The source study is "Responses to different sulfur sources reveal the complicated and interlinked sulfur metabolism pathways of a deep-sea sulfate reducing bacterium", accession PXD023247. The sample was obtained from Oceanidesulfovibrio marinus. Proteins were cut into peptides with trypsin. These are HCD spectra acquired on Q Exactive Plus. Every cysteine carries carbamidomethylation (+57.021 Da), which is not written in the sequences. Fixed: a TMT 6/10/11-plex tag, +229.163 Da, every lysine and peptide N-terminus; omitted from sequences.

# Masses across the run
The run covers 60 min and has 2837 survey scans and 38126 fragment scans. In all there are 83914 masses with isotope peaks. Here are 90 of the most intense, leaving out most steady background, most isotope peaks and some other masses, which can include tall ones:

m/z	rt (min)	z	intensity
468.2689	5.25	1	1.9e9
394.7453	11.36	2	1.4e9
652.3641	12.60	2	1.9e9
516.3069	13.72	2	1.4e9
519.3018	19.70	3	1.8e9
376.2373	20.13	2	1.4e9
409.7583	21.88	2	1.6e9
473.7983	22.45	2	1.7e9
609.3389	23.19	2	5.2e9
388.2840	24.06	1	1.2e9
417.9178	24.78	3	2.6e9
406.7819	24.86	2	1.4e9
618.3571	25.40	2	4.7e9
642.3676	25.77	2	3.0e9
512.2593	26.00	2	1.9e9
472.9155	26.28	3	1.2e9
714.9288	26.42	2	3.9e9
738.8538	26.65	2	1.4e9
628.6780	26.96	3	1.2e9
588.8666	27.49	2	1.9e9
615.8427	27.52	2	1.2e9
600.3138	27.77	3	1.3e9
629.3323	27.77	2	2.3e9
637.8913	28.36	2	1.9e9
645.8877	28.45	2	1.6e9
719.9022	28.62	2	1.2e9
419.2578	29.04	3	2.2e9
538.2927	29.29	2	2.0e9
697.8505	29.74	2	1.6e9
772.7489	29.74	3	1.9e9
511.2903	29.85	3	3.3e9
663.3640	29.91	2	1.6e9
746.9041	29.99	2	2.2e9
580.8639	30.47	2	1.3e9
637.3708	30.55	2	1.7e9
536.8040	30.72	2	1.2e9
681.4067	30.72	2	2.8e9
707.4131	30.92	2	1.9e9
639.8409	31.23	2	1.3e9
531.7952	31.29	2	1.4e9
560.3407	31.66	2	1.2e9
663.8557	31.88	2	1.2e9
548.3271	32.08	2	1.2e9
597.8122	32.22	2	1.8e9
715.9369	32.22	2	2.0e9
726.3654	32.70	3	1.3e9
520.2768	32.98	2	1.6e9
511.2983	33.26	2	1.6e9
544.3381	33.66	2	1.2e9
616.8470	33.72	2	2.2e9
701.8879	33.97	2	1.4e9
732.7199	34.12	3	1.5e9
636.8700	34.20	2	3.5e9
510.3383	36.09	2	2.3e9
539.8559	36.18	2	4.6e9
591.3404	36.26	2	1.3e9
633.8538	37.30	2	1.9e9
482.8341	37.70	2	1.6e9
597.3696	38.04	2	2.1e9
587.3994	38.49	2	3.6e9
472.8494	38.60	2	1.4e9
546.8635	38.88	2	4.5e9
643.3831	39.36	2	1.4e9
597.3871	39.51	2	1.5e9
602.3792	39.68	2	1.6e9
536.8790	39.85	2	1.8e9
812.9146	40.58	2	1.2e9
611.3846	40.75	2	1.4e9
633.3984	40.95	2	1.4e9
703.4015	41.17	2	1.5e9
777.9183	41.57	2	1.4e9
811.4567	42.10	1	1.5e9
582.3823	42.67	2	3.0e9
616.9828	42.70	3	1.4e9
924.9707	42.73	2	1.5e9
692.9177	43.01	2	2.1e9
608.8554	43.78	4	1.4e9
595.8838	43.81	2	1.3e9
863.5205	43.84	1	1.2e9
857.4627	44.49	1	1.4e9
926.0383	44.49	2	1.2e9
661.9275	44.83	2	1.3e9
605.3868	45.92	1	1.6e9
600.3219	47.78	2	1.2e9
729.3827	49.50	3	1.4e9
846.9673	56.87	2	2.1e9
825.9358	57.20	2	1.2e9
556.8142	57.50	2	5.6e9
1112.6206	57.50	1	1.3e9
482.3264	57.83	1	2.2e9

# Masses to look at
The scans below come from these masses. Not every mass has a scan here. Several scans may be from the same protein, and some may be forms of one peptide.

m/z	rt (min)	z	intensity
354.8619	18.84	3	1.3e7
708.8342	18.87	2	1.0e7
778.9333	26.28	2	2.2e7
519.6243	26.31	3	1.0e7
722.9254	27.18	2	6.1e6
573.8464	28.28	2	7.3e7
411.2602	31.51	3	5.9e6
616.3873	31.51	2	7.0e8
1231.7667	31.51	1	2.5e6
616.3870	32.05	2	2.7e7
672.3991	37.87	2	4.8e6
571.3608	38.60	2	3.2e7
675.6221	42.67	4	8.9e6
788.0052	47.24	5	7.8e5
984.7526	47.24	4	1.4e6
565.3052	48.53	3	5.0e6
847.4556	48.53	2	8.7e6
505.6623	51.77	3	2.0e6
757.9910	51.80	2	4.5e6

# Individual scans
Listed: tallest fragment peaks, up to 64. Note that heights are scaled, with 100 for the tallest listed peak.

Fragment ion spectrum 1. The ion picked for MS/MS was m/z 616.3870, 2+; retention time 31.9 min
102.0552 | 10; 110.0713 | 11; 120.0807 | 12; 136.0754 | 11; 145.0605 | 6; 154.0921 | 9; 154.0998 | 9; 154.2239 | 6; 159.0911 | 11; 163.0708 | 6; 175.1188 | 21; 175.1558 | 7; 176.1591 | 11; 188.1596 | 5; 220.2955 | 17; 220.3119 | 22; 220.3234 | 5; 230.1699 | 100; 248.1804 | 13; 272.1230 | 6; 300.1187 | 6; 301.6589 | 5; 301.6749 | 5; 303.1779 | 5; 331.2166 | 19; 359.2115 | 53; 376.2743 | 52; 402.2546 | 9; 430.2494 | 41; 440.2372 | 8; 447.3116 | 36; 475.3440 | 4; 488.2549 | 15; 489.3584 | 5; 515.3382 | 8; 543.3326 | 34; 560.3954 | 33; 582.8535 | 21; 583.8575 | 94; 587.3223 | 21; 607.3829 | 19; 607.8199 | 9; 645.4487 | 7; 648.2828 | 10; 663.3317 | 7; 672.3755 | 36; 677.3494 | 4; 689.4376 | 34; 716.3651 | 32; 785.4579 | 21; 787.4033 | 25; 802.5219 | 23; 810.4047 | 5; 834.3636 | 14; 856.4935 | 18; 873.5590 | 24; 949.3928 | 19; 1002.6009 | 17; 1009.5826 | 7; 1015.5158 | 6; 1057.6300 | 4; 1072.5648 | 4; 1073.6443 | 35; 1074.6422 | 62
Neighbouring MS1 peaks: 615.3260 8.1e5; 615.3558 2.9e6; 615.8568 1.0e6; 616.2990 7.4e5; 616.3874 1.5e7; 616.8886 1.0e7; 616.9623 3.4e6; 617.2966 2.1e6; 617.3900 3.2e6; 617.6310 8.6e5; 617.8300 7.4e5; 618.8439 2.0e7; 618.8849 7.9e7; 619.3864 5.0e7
Peak identities:
  230.1699 tag ion
  359.2115 b1
  376.2743 y1
  430.2494 b2
  447.3116 y2
  672.3755 b4
  543.3326 b3
  689.4376 y4
  560.3954 y3
  873.5590 y6
  802.5219 y5
  785.4579 b5
  607.3829 precursor-18^2
  331.2166 a1
  856.4935 b6
  102.0552 imm. E
  402.2546 a2
  515.3382 a3
Proposed peptide: EAIELAK - 0.99

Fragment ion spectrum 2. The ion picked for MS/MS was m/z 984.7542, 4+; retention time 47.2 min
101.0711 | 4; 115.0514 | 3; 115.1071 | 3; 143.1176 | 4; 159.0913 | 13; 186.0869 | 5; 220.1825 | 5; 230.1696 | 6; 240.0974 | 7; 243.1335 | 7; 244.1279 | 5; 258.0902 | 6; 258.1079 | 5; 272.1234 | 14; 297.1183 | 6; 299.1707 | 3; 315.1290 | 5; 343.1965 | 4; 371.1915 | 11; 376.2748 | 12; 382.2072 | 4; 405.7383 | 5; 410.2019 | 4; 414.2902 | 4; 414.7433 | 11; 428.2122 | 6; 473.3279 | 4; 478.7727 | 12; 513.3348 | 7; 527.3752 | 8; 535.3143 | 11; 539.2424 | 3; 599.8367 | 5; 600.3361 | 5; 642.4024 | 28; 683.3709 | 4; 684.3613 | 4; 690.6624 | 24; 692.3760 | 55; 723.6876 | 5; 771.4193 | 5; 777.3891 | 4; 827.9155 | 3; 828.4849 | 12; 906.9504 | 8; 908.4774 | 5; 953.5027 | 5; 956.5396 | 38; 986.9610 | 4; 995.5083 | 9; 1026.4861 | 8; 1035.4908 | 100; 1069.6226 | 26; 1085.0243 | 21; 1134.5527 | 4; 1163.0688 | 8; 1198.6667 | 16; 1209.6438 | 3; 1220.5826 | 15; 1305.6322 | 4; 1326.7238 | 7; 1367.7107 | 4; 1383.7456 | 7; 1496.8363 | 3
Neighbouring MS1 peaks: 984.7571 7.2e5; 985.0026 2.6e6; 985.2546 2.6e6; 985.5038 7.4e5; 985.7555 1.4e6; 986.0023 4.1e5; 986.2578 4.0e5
Peak identities:
  1035.4908 y17^2
  956.5396 b6
  642.4024 b4
  1069.6226 b7
  690.6624 y17^3
  1085.0243 y18^2
  1198.6667 b8
  1220.5826 y21^2
  272.1234 int(N(deam)GV)
  159.0913 imm. W
  828.4849 b5
  376.2748 y1
  371.1915 int(QIE)
  995.5083 y6
  1026.4861 y17-18^2
  906.9504 y15^2
  1163.0688 y20^2
  527.3752 b3
  1383.7456 b10
  240.0974 int(EQ-18)
  243.1335 int(IE)
  1326.7238 b9
  513.3348 y2
  297.1183 int(EQG-18)
  258.0902 int(PC)
  428.2122 int(IEQG)
  230.1696 tag ion
  315.1290 int(EQG)
  908.4774 y5
  186.0869 int(QG)
  258.1079 int(EQ)
  723.6876 y18^3
  771.4193 y4
  414.2902 b2
  1305.6322 y23^2
  777.3891 y12^2
  101.0711 imm. Q
  1367.7107 y10
  986.9610 y16^2
  1134.5527 y19^2
  684.3613 y10^2
  299.1707 int(QGI)
  1496.8363 b11
  827.9155 y13^2
  1209.6438 y8
Proposed peptide: ALLDWQIEQGIN(deam)GVVPCGTTGESATLSHEEHK - 0.90

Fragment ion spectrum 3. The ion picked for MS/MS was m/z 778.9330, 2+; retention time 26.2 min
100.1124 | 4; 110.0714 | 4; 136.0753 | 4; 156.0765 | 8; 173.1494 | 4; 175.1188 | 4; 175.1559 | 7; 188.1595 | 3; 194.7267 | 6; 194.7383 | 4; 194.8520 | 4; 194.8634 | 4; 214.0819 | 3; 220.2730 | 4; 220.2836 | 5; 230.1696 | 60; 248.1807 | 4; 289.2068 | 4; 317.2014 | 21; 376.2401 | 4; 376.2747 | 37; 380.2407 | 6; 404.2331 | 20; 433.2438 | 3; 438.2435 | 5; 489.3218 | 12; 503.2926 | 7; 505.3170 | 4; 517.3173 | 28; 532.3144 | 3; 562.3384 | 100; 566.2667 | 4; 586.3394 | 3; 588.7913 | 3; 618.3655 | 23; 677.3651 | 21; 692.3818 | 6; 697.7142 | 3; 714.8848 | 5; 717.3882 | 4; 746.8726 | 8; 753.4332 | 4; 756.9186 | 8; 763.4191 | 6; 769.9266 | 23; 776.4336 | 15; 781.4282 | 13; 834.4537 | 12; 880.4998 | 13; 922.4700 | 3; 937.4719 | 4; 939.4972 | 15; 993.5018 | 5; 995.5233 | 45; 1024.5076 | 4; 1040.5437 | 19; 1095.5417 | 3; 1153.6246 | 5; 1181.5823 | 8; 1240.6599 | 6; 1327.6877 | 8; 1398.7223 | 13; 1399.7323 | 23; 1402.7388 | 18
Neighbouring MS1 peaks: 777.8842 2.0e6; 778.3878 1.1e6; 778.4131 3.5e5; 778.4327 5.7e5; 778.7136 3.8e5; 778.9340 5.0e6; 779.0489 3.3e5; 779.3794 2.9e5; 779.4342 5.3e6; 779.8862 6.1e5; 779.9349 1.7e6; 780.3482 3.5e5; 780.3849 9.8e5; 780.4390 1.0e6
Peak identities:
  562.3384 y3
  230.1696 tag ion
  995.5233 b7
  376.2747 y1
  517.3173 b3
  769.9266 precursor-18^2
  618.3655 b4
  317.2014 b1
  677.3651 y4
  404.2331 b2
  1040.5437 y7
  776.4336 y5
  939.4972 y6
  781.4282 b5
  880.4998 b6
  489.3218 a3
  1181.5823 b9
  763.4191 b5-18
  1240.6599 y9
  1153.6246 y8
  753.4332 a5
  289.2068 a1
  136.0753 imm. Y
  505.3170 y2
  376.2401 a2
  922.4700 y6-17
Proposed peptide: SSITYVDGEK - 0.99

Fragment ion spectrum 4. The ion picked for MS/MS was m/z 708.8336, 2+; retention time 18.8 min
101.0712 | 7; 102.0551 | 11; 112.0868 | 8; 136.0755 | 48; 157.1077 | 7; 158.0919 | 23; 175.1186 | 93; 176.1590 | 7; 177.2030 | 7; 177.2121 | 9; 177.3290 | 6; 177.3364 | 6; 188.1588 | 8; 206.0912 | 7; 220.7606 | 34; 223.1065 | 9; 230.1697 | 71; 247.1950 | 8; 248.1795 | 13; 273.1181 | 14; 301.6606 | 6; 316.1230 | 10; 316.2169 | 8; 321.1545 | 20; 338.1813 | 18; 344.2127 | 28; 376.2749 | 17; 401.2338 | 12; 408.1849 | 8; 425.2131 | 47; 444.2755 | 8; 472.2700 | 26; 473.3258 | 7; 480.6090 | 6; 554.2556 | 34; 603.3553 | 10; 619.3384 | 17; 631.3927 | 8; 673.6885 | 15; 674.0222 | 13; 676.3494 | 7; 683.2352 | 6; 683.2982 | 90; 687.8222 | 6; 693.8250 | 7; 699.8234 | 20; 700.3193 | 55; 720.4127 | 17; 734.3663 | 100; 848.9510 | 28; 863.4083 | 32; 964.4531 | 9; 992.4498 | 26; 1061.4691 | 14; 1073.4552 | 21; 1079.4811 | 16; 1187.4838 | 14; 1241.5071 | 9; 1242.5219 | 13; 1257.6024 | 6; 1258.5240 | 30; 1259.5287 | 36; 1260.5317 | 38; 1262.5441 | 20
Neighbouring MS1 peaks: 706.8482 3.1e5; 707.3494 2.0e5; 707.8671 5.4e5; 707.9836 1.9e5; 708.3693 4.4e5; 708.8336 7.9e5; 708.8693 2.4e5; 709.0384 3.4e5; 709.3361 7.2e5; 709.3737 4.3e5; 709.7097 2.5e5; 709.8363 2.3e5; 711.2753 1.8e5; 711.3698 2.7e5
Peak identities:
  734.3663 b5
  175.1186 y1
  683.2982 y5
  230.1697 tag ion
  700.3193 precursor-17^2
  136.0755 imm. Y
  425.2131 y3
  554.2556 y4
  863.4083 b6
  344.2127 b1
  992.4498 b7
  472.2700 b3
  158.0919 y1-17
  1073.4552 y9
  699.8234 precursor-18^2
  321.1545 y2-17
  338.1813 y2
  619.3384 b4
  1079.4811 b8
  1061.4691 b8-18
  401.2338 b2
  102.0551 imm. E
  964.4531 a7
  112.0868 imm. R-17
  408.1849 y3-17
  316.2169 a1
  444.2755 a3
  157.1077 y1-18
Proposed peptide: NGAFDEESYR - 0.99

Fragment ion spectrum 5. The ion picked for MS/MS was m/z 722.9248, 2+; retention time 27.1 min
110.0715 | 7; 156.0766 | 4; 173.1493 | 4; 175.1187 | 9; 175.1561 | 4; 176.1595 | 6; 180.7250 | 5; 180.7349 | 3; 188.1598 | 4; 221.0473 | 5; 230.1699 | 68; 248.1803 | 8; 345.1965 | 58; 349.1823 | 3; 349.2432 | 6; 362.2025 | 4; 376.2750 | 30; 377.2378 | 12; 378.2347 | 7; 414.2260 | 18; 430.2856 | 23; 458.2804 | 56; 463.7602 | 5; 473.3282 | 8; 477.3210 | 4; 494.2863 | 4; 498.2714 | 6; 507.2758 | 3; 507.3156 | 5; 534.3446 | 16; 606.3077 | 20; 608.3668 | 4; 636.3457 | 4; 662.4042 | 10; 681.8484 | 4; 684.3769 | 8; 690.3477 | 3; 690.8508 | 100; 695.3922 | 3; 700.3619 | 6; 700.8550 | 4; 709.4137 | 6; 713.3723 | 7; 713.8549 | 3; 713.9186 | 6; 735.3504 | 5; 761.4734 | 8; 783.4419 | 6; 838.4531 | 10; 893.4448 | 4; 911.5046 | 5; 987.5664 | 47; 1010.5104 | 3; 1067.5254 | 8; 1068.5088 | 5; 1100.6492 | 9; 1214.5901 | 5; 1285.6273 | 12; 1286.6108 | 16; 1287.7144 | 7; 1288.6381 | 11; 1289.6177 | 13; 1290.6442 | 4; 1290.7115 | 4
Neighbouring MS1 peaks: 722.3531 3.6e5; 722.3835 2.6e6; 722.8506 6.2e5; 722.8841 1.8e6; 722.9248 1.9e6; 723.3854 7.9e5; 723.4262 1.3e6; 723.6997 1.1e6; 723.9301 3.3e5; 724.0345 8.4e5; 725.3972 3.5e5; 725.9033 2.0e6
Peak identities:
  230.1699 tag ion
  345.1965 b1
  458.2804 b2
  987.5664 y7
  376.2750 y1
  430.2856 a2
  534.3446 y3
  662.4042 y4
  1100.6492 y8
  684.3769 b4
  761.4734 y5
  713.9186 precursor-18^2
  783.4419 b5
  911.5046 b6
  494.2863 y7^2
  477.3210 y2
Proposed peptide: DIPQ(deam)VQGTK - 0.95

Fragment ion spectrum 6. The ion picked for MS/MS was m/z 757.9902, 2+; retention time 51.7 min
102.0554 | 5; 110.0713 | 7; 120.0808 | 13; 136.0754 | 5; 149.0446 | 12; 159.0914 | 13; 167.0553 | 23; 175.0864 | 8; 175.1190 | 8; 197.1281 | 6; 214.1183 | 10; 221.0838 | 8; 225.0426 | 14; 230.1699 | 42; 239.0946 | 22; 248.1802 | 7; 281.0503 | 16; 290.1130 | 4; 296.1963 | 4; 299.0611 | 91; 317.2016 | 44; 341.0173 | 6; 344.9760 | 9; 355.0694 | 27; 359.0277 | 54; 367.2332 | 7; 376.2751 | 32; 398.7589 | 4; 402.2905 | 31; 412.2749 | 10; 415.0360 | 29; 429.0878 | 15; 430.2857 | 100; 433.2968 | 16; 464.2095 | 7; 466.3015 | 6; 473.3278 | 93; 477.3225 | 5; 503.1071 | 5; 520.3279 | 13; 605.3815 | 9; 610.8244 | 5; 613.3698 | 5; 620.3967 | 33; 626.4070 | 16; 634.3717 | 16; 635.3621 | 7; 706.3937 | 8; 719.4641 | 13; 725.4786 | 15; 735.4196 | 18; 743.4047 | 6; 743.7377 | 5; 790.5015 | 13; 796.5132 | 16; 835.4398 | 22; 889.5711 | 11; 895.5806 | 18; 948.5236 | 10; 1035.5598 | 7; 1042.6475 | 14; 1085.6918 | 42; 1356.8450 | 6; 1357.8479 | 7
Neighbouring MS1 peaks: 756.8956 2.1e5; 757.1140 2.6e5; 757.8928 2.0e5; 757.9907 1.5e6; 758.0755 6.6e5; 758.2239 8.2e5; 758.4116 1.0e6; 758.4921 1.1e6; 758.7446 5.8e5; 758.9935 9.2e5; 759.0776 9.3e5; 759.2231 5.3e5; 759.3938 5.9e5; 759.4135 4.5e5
Peak identities:
  430.2857 b2
  473.3278 y2
  317.2016 b1
  1085.6918 y8
  230.1699 tag ion
  620.3967 y3
  376.2751 y1
  402.2905 a2
  895.5806 b7
  796.5132 b6
  626.4070 b4
  725.4786 b5
  1042.6475 b8
  790.5015 y5
  120.0808 imm. F
  719.4641 y4
  889.5711 y6
  412.2749 b2-18
  367.2332 int(PVVA)
  466.3015 int(PVVAV)
  197.1281 int(PV)
  613.3698 int(PVVAVF)
  296.1963 int(PVV)
Proposed peptide: SIPVVAVFPK - 0.99

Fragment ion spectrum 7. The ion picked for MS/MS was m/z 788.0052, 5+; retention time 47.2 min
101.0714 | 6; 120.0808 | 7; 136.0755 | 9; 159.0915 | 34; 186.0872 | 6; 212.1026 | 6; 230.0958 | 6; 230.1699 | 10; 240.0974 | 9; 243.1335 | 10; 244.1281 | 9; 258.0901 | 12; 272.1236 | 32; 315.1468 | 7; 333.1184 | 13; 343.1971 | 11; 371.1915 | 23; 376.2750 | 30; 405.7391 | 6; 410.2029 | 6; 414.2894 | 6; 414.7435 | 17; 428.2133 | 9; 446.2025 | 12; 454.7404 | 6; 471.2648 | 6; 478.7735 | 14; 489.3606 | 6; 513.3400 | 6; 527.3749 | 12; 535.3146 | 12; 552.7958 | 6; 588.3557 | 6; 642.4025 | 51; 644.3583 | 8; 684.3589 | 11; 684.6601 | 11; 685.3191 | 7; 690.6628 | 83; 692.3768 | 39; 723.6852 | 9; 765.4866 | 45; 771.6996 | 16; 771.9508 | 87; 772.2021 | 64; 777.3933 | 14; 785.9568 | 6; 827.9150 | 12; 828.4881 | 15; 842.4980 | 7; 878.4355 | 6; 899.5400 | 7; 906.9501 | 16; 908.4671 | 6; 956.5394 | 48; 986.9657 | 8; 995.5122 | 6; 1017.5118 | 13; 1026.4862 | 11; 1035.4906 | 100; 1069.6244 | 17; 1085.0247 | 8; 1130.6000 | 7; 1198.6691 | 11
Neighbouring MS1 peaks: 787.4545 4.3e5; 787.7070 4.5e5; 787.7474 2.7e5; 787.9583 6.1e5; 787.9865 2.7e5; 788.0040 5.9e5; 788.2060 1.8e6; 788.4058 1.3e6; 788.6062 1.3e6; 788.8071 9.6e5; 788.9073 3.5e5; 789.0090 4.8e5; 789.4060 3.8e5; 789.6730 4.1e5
The same neutral mass as scan 2, at another charge and at about the same time. The peaks in common include that scan's y12^2, y13^2, y15^2, y16^2, y17^2, y17^3, y18^2 and y18^3.
Peak identities:
  1035.4906 y17^2
  690.6628 y17^3
  642.4025 b4
  956.5394 b6
  159.0915 imm. W
  272.1236 int(N(deam)GV)
  376.2750 y1
  371.1915 int(QIE)
  1069.6244 b7
  906.9501 y15^2
  828.4881 b5
  777.3933 y12^2
  827.9150 y13^2
  527.3749 b3
  258.0901 int(PC)
  684.3589 y10^2
  1026.4862 y17-18^2
  1198.6691 b8
  230.1699 tag ion
  243.1335 int(IE)
  723.6852 y18^3
  428.2133 int(IEQG)
  986.9657 y16^2
  1085.0247 y18^2
  315.1468 int(WQ)
  995.5122 y6
  454.7404 y5^2
  186.0872 int(QG)
  230.0958 int(PC-28)
  101.0714 imm. Q
  414.2894 b2
  878.4355 y14^2
Proposed peptide: ALLDWQIEQGIN(deam)GVVPCGTTGESATLSHEEHK - 0.80; alternatively ALLDWQIEQGINGVVPCGTTGESATLSHEEHK with an M+1 precursor - 0.05
The extra dalton could be deamidation or an isotope peak.

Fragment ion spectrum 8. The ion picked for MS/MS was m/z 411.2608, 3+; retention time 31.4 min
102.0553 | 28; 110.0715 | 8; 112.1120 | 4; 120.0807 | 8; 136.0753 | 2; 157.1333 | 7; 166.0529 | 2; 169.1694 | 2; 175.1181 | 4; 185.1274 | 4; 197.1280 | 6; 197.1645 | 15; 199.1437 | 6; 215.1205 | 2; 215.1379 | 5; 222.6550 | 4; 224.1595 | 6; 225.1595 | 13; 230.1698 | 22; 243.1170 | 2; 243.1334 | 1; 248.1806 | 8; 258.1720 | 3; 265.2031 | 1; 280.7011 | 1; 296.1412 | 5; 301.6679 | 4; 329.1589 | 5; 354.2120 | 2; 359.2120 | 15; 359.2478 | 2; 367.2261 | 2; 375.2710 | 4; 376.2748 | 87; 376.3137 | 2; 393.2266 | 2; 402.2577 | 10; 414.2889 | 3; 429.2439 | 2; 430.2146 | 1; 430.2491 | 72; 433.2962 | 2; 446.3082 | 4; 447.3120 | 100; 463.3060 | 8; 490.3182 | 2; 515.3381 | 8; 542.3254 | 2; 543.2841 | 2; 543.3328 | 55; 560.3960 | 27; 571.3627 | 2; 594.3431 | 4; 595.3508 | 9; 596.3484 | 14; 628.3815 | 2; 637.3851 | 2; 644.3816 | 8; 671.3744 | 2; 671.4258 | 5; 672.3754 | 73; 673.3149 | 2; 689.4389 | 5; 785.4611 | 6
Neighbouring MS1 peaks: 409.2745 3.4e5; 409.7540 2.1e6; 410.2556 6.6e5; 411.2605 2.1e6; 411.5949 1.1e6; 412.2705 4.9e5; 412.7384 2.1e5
The same neutral mass as scan 1, at another charge and at about the same time. The peaks in common include that scan's b2, b3, b4, b5, y1, y2, y3 and y4.
Peak identities:
  447.3120 y2
  376.2748 y1
  672.3754 b4
  430.2491 b2
  543.3328 b3
  102.0553 imm. E
  560.3960 y3
  230.1698 tag ion
  359.2120 b1
  402.2577 a2
  515.3381 a3
  644.3816 a4
  157.1333 int(AI-28)
  785.4611 b5
  224.1595 y2^2
  689.4389 y4
  671.4258 y4-18
  215.1379 int(IE-28)
  185.1274 int(AI)
  359.2478 y1-17
  243.1334 int(IE)
  280.7011 y3^2
Proposed peptide: EAIELAK - 0.98

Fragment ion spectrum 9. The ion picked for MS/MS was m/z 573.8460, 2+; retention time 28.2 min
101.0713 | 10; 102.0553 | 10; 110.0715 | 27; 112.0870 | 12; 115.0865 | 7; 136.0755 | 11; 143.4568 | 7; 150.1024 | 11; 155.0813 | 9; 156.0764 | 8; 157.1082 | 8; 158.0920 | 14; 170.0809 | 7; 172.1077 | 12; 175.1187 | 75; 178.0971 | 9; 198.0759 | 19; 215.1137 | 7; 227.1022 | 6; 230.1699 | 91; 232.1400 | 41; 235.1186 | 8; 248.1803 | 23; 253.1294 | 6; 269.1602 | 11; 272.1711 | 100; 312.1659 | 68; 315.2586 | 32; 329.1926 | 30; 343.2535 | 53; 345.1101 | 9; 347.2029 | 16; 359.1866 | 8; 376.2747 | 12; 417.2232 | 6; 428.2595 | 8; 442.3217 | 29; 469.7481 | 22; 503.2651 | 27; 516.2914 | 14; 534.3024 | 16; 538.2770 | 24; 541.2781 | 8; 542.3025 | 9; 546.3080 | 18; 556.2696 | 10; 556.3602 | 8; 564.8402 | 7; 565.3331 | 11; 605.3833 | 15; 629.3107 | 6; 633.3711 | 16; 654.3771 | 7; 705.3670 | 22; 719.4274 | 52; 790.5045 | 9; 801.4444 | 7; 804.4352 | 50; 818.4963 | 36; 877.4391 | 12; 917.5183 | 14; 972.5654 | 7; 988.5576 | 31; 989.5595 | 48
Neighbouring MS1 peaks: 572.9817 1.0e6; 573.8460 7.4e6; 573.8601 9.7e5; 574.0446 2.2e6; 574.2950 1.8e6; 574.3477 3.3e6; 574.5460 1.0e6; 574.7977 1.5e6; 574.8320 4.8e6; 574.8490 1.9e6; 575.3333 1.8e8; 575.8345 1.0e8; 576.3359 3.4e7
Peak identities:
  230.1699 tag ion
  175.1187 y1
  312.1659 y3-17
  343.2535 b1
  719.4274 b4
  804.4352 y7
  232.1400 y2
  818.4963 b5
  315.2586 a1
  329.1926 y3
  442.3217 b2
  705.3670 y6
  605.3833 b3
  158.0920 y1-17
  112.0870 imm. R-17
  136.0755 imm. Y
  565.3331 precursor-17^2
  542.3025 y5
  155.0813 int(PG)
  790.5045 a5
  428.2595 y4
  157.1082 y1-18
  215.1137 y2-17
  564.8402 precursor-18^2
  972.5654 b7
Proposed peptide: IVYNVPGR - 0.99

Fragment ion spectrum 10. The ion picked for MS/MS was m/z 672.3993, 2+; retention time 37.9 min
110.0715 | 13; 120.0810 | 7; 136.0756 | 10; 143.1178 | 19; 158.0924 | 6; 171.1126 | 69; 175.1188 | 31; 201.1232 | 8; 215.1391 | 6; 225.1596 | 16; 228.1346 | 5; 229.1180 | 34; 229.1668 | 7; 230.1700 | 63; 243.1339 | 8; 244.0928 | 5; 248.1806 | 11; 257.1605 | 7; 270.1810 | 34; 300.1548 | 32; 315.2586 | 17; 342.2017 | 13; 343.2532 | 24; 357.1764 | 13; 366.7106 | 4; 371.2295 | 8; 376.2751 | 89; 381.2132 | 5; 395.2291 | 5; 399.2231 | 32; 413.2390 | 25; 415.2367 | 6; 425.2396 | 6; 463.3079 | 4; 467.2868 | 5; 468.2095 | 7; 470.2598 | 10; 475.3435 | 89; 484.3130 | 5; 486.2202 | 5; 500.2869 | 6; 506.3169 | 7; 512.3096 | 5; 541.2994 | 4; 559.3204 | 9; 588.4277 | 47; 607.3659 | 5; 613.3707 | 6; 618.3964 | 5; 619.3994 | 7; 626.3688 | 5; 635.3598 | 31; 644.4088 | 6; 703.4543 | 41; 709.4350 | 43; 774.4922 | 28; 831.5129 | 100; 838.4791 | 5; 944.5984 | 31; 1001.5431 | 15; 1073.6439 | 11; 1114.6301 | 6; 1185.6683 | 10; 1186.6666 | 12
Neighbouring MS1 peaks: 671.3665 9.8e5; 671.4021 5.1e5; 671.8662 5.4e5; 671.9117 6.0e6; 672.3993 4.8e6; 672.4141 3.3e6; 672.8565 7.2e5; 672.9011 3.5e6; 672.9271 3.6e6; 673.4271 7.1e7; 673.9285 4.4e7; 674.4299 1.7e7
Peak identities:
  230.1700 tag ion
  709.4350 y7
  175.1188 y1
  635.3598 b3
  343.2532 b1
  315.2586 a1
  1001.5431 y9
  136.0756 imm. Y
  506.3169 b2
  257.1605 y2-17
  158.0924 y1-17
  838.4791 y8
  607.3659 a3
Proposed peptide: IYEPPLGAVR - 0.90

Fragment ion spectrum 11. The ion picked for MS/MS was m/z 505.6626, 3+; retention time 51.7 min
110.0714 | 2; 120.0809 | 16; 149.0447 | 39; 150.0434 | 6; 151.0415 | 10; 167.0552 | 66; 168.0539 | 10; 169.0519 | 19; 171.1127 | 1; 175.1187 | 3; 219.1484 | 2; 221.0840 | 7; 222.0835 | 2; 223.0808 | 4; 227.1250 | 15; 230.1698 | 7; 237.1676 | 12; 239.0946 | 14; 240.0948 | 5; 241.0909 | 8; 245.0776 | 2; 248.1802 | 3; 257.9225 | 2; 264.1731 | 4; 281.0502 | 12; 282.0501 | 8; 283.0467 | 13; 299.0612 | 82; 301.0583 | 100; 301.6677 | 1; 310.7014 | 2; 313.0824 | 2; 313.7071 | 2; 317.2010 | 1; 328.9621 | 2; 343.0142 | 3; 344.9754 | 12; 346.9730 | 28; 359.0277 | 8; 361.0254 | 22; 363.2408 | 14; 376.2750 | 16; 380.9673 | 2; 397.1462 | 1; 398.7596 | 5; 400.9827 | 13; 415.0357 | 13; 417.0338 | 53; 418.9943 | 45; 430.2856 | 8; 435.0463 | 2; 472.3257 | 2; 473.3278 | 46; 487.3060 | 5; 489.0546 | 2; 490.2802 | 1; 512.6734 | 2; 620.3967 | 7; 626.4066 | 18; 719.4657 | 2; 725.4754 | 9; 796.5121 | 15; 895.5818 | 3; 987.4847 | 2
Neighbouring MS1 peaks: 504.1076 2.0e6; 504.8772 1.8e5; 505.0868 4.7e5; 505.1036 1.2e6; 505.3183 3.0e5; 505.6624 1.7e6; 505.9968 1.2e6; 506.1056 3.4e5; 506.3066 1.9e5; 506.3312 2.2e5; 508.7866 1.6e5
The same neutral mass as scan 6, at another charge and at about the same time. Recurring here: that scan's b4, b5, b6, b7, y1, y2, y3 and y4.
Peak identities:
  473.3278 y2
  626.4066 b4
  120.0809 imm. F
  376.2750 y1
  796.5121 b6
  237.1676 y2^2
  725.4754 b5
  430.2856 b2
  230.1698 tag ion
  620.3967 y3
  895.5818 b7
  310.7014 y3^2
  719.4657 y4
  317.2010 b1
Proposed peptide: SIPVVAVFPK - 0.99

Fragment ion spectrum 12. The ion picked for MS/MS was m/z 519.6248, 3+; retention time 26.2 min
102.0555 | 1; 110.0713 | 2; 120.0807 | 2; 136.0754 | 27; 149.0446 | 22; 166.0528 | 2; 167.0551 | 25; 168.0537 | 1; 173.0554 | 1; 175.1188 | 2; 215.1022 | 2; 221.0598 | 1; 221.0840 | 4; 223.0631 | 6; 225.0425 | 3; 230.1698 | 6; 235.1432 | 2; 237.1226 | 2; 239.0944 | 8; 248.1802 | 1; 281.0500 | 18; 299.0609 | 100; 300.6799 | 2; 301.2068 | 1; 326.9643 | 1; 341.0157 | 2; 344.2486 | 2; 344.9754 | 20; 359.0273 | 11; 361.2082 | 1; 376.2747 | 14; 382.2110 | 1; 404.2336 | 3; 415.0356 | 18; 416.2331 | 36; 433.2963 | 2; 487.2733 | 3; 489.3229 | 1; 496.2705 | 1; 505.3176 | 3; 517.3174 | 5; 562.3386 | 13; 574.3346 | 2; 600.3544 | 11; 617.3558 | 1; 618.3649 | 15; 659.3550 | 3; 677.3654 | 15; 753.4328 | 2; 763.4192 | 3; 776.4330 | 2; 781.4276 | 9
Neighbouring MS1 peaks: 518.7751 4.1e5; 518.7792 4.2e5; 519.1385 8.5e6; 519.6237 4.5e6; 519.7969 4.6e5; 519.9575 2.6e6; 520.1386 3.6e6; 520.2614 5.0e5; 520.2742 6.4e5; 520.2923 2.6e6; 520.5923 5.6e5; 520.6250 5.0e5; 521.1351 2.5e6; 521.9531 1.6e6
Same neutral mass as scan 3, at another charge and at about the same time. The peaks in common include that scan's b3, b4, b5, y1, y2, y3, y4 and y5.
Peak identities:
  136.0754 imm. Y
  677.3654 y4
  618.3649 b4
  376.2747 y1
  562.3386 y3
  600.3544 b4-18
  781.4276 b5
  230.1698 tag ion
  517.3174 b3
  659.3550 y4-18
  763.4192 b5-18
  404.2336 b2
  505.3176 y2
  753.4328 a5
  776.4330 y5
  489.3229 a3
  102.0555 imm. E
Proposed peptide: SSITYVDGEK - 0.99

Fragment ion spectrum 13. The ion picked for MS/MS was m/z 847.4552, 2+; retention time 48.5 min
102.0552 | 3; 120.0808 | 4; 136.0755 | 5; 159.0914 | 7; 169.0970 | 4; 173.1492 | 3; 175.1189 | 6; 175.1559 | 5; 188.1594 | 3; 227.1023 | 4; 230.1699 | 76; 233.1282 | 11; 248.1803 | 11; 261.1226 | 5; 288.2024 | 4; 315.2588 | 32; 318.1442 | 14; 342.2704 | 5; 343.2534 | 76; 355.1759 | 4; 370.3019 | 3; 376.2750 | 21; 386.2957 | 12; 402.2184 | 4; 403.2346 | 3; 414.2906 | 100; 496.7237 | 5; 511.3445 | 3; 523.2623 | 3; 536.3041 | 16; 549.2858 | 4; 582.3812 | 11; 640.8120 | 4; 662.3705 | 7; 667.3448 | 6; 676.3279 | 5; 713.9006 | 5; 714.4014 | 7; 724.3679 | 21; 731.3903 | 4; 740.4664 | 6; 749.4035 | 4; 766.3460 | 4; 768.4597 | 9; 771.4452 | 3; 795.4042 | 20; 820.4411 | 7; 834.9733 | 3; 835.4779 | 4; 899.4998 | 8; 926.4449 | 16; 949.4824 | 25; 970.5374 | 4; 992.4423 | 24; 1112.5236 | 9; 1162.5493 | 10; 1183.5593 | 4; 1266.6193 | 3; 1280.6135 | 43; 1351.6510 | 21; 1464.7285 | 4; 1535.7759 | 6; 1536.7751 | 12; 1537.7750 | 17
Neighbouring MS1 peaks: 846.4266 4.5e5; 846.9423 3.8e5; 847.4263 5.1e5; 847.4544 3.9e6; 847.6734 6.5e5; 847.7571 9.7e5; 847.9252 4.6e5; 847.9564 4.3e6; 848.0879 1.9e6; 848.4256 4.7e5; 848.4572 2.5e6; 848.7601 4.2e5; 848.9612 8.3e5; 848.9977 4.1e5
Peak identities:
  414.2906 b2
  230.1699 tag ion
  343.2534 b1
  1280.6135 y9
  315.2588 a1
  724.3679 y4
  1351.6510 y10
  376.2750 y1
  795.4042 y5
  926.4449 y6
  536.3041 y2
  386.2957 a2
  582.3812 b4
  1112.5236 y7
  768.4597 b5
  899.4998 b6
  159.0914 imm. W
  667.3448 y3
  740.4664 a5
  676.3279 y10^2
  640.8120 y9^2
  970.5374 b7
  1183.5593 y8
  169.0970 int(AP)
  355.1759 int(PAW)
  511.3445 b3
Proposed peptide: IAPAWMAGMCK - 0.99

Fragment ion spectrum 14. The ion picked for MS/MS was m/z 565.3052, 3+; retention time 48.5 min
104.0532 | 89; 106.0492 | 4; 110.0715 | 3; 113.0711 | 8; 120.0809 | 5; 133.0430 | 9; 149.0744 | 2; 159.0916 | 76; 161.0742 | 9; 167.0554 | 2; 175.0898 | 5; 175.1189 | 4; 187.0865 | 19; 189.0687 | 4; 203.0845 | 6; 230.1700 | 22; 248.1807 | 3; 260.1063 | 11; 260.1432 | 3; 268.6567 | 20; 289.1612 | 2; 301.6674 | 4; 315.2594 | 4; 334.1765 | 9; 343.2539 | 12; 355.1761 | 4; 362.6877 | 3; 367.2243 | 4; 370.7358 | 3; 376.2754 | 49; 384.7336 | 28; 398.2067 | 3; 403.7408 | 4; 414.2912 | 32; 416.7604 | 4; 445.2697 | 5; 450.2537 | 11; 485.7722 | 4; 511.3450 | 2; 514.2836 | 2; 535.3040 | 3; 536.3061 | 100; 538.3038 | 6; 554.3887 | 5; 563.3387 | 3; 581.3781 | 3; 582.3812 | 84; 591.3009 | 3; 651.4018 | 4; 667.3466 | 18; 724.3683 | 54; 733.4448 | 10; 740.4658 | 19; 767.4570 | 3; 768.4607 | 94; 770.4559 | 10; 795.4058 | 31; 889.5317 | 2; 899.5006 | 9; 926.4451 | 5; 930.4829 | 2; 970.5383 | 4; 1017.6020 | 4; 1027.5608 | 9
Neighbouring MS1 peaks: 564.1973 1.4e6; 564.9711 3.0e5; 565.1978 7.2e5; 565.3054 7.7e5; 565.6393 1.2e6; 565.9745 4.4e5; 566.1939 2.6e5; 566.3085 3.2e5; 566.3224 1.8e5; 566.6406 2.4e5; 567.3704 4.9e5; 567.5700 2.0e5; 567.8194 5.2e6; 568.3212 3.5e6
Same neutral mass as scan 13, at another charge and at about the same time. Shared peaks include that scan's b6, b7, y1, y2, y3, y4, y5 and y6.
Peak identities:
  536.3061 y2
  768.4607 b5
  104.0532 imm. M
  582.3812 b4
  159.0916 imm. W
  724.3683 y4
  376.2754 y1
  414.2912 b2
  795.4058 y5
  230.1700 tag ion
  268.6567 y2^2
  740.4658 a5
  667.3466 y3
  343.2539 b1
  260.1063 int(MAG)
  899.5006 b6
  334.1765 y3^2
  133.0430 imm. C(cam)
  1027.5608 b8
  161.0742 int(GM-28)
  203.0845 int(MA)
  926.4451 y6
  175.0898 int(MA-28)
  554.3887 a4
  315.2594 a1
  355.1761 int(PAW)
  970.5383 b7
  189.0687 int(GM)
  362.6877 y4^2
  260.1432 y2-17^2
  398.2067 y5^2
  511.3450 b3
Proposed peptide: IAPAWMAGMCK - 0.99

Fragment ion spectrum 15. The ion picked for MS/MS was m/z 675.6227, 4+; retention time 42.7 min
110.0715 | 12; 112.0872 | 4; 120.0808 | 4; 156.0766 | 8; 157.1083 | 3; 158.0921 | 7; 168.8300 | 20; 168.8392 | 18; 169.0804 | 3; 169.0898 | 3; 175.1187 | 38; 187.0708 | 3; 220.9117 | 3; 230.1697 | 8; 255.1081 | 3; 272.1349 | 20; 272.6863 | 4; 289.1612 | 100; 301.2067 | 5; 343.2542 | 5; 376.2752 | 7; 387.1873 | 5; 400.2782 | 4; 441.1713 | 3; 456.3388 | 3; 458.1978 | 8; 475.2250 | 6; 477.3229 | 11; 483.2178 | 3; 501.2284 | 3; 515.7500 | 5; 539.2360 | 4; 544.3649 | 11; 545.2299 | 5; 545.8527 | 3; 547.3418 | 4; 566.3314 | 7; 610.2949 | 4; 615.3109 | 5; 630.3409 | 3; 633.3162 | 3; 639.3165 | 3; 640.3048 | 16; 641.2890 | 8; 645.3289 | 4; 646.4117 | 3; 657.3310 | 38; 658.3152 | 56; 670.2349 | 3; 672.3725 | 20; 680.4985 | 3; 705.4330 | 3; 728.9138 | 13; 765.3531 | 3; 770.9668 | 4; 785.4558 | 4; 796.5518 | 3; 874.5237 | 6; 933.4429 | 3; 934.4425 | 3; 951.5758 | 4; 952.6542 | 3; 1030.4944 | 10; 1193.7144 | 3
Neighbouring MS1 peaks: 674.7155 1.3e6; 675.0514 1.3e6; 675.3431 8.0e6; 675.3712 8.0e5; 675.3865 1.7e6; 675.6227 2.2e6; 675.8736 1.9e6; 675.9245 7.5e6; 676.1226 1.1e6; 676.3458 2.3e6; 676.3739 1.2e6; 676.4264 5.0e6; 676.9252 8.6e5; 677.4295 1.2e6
Peak identities:
  175.1187 y1
  672.3725 b8^2
  728.9138 b9^2
  110.0715 imm. H
  1030.4944 y8
  230.1697 tag ion
  566.3314 b6^2
  158.0921 y1-17
  515.7500 y8^2
  785.4558 b10^2
  112.0872 imm. R-17
  120.0808 imm. F
  934.4425 y7 M+1
  157.1083 y1-18
  933.4429 y7
Proposed peptide: KPDAFNPDLIVPVYHEETR with an M+1 precursor - 0.85; alternatively something else - 0.15

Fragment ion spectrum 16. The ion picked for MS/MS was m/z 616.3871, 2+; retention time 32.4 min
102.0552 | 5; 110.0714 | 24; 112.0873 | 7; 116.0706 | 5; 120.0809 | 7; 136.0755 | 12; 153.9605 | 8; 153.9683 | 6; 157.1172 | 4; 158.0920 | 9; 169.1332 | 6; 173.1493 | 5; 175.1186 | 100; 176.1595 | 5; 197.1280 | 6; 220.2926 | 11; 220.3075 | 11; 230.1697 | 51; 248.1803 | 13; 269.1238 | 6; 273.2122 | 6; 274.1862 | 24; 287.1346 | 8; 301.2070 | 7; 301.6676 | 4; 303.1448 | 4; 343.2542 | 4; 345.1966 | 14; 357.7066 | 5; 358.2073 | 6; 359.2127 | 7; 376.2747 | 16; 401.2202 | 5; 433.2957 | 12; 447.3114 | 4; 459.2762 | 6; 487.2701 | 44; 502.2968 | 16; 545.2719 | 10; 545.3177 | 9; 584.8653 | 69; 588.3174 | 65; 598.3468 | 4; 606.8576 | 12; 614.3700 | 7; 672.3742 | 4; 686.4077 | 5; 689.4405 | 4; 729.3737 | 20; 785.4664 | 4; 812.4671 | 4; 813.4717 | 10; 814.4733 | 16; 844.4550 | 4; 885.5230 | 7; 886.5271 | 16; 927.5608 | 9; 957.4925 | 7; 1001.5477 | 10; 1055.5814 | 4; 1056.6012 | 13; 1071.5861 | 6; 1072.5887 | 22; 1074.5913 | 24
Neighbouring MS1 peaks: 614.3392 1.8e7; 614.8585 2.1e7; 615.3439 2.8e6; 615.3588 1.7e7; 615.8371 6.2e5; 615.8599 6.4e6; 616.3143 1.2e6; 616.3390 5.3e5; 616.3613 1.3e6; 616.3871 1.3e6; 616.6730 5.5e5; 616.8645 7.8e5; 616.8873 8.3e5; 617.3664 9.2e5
Peak identities:
  230.1697 tag ion
  376.2747 y1
  301.2070 b1
  273.2122 a1
  102.0552 imm. E
  672.3742 b4
  785.4664 b5
  447.3114 y2
  689.4405 y4
Proposed peptide: ALEEIAK - 0.40; alternatively EAIELAK - 0.25; alternatively something else - 0.35
Another sequence also explains some of the peaks.

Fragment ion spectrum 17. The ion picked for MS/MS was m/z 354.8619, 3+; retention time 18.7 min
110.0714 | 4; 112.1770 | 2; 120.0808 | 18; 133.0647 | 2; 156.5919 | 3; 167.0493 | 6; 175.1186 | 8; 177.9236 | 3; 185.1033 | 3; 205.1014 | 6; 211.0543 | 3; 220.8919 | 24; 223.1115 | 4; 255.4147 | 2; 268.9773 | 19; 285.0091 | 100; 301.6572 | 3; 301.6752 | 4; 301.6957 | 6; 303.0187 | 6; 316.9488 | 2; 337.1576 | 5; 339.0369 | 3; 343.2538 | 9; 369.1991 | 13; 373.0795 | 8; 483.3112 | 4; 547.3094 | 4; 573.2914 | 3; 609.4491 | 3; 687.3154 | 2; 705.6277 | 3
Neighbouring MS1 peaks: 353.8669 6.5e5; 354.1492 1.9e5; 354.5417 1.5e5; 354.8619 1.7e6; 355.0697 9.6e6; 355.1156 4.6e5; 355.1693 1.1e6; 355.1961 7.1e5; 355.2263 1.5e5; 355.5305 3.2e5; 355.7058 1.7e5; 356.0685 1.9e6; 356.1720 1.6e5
Peak identities:
  120.0808 imm. F
  369.1991 y3
  343.2538 b1
  175.1186 y1
  110.0714 imm. H
  483.3112 b3-64
  547.3094 b3
  573.2914 y5
  185.1033 y3^2
  156.5919 y2^2
Proposed peptide: LM(ox)GFGHR - 0.99

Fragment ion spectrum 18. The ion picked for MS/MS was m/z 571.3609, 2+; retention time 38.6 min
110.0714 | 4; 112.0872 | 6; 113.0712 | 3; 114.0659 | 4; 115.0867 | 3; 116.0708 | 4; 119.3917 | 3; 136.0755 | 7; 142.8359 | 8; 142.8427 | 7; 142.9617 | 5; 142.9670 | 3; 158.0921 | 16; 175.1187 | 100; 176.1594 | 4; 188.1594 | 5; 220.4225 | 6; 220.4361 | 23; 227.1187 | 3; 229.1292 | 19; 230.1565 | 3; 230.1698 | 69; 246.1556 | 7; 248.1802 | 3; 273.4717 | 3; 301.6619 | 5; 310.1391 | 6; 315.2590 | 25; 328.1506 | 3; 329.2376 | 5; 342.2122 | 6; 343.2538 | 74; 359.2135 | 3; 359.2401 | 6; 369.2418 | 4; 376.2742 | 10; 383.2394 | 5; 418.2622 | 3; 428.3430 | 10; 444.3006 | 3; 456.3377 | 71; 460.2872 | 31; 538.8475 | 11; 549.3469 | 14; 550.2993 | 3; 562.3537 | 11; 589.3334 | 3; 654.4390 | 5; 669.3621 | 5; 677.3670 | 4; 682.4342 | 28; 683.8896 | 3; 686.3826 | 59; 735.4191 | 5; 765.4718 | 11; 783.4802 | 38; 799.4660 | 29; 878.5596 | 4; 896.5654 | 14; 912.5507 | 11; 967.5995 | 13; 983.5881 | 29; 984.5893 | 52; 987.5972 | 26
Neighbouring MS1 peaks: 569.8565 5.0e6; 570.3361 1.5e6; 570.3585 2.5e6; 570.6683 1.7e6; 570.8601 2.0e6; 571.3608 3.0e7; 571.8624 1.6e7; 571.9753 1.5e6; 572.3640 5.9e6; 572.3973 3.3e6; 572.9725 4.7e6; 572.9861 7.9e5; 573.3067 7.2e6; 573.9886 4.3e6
Peak identities:
  175.1187 y1
  343.2538 b1
  456.3377 b2
  230.1698 tag ion
  686.3826 y6
  783.4802 b5
  460.2872 y4
  799.4660 y7
  682.4342 b4
  315.2590 a1
  229.1292 y2-17
  158.0921 y1-17
  896.5654 b6
  967.5995 b7
  562.3537 precursor-18^2
  765.4718 b5-18
  428.3430 a2
  246.1556 y2
  342.2122 y3-17
  112.0872 imm. R-17
  310.1391 int(PET-18)
  359.2401 y3
  669.3621 y6-17
  654.4390 a4
  878.5596 b6-18
  589.3334 y5
  328.1506 int(PET)
Proposed peptide: LLPETLAR - 0.99

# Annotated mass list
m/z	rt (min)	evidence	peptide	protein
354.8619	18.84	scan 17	LM(ox)GFGHR	Citrate synthase (A0ABX6NME2)
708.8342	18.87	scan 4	NGAFDEESYR	dapA
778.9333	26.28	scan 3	SSITYVDGEK	Citrate synthase (A0ABX6NME2)
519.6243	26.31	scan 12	SSITYVDGEK	Citrate synthase (A0ABX6NME2)
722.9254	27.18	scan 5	DIPQ(deam)VQGTK	dapA
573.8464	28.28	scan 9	IVYNVPGR	dapA
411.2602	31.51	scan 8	EAIELAK	dapA
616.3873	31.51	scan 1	EAIELAK	dapA
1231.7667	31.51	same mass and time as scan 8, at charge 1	EAIELAK	dapA
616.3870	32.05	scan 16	ALEEIAK (only a guess)	HD domain-containing protein (A0A6P1ZKZ5), if the peptide is right
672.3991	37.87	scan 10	IYEPPLGAVR	Citrate synthase (A0ABX6NME2)
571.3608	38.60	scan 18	LLPETLAR	dapA
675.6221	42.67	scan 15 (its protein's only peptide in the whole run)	KPDAFNPDLIVPVYHEETR with an M+1 precursor	Protein-disulfide reductase (A0A6P1ZIP4) (rests on one peptide)
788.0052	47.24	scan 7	ALLDWQIEQGIN(deam)GVVPCGTTGESATLSHEEHK (uncertain)	dapA
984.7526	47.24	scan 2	ALLDWQIEQGIN(deam)GVVPCGTTGESATLSHEEHK	dapA
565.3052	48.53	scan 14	IAPAWMAGMCK	dapA
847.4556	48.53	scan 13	IAPAWMAGMCK	dapA
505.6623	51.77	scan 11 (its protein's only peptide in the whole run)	SIPVVAVFPK	Protein-disulfide reductase (A0A6P1ZIP4) (rests on one peptide)
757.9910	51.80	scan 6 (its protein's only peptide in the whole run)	SIPVVAVFPK	Protein-disulfide reductase (A0A6P1ZIP4) (rests on one peptide)

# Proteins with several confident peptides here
- Scans 1, 2, 4, 5, 7, 8, 9, 13, 14 and 18: 7 peptides of 4-hydroxy-tetrahydrodipicolinate synthase (dapA, A0A6P1ZDE2). These scans cover residues 16-57, 84-90, 131-138, 143-150, 154-162 and 210-220 of its 292 residues.
- Scans 3, 10, 12 and 17: 3 peptides of Citrate synthase (E8L03_18340, A0ABX6NME2). These scans cover residues 62-71, 216-225 and 307-313 of its 434 residues.
- Scans 6, 11 and 15: 2 peptides of Protein-disulfide reductase (DQK91_11705, A0A6P1ZIP4). These scans cover residues 114-132 and 604-613 of its 641 residues.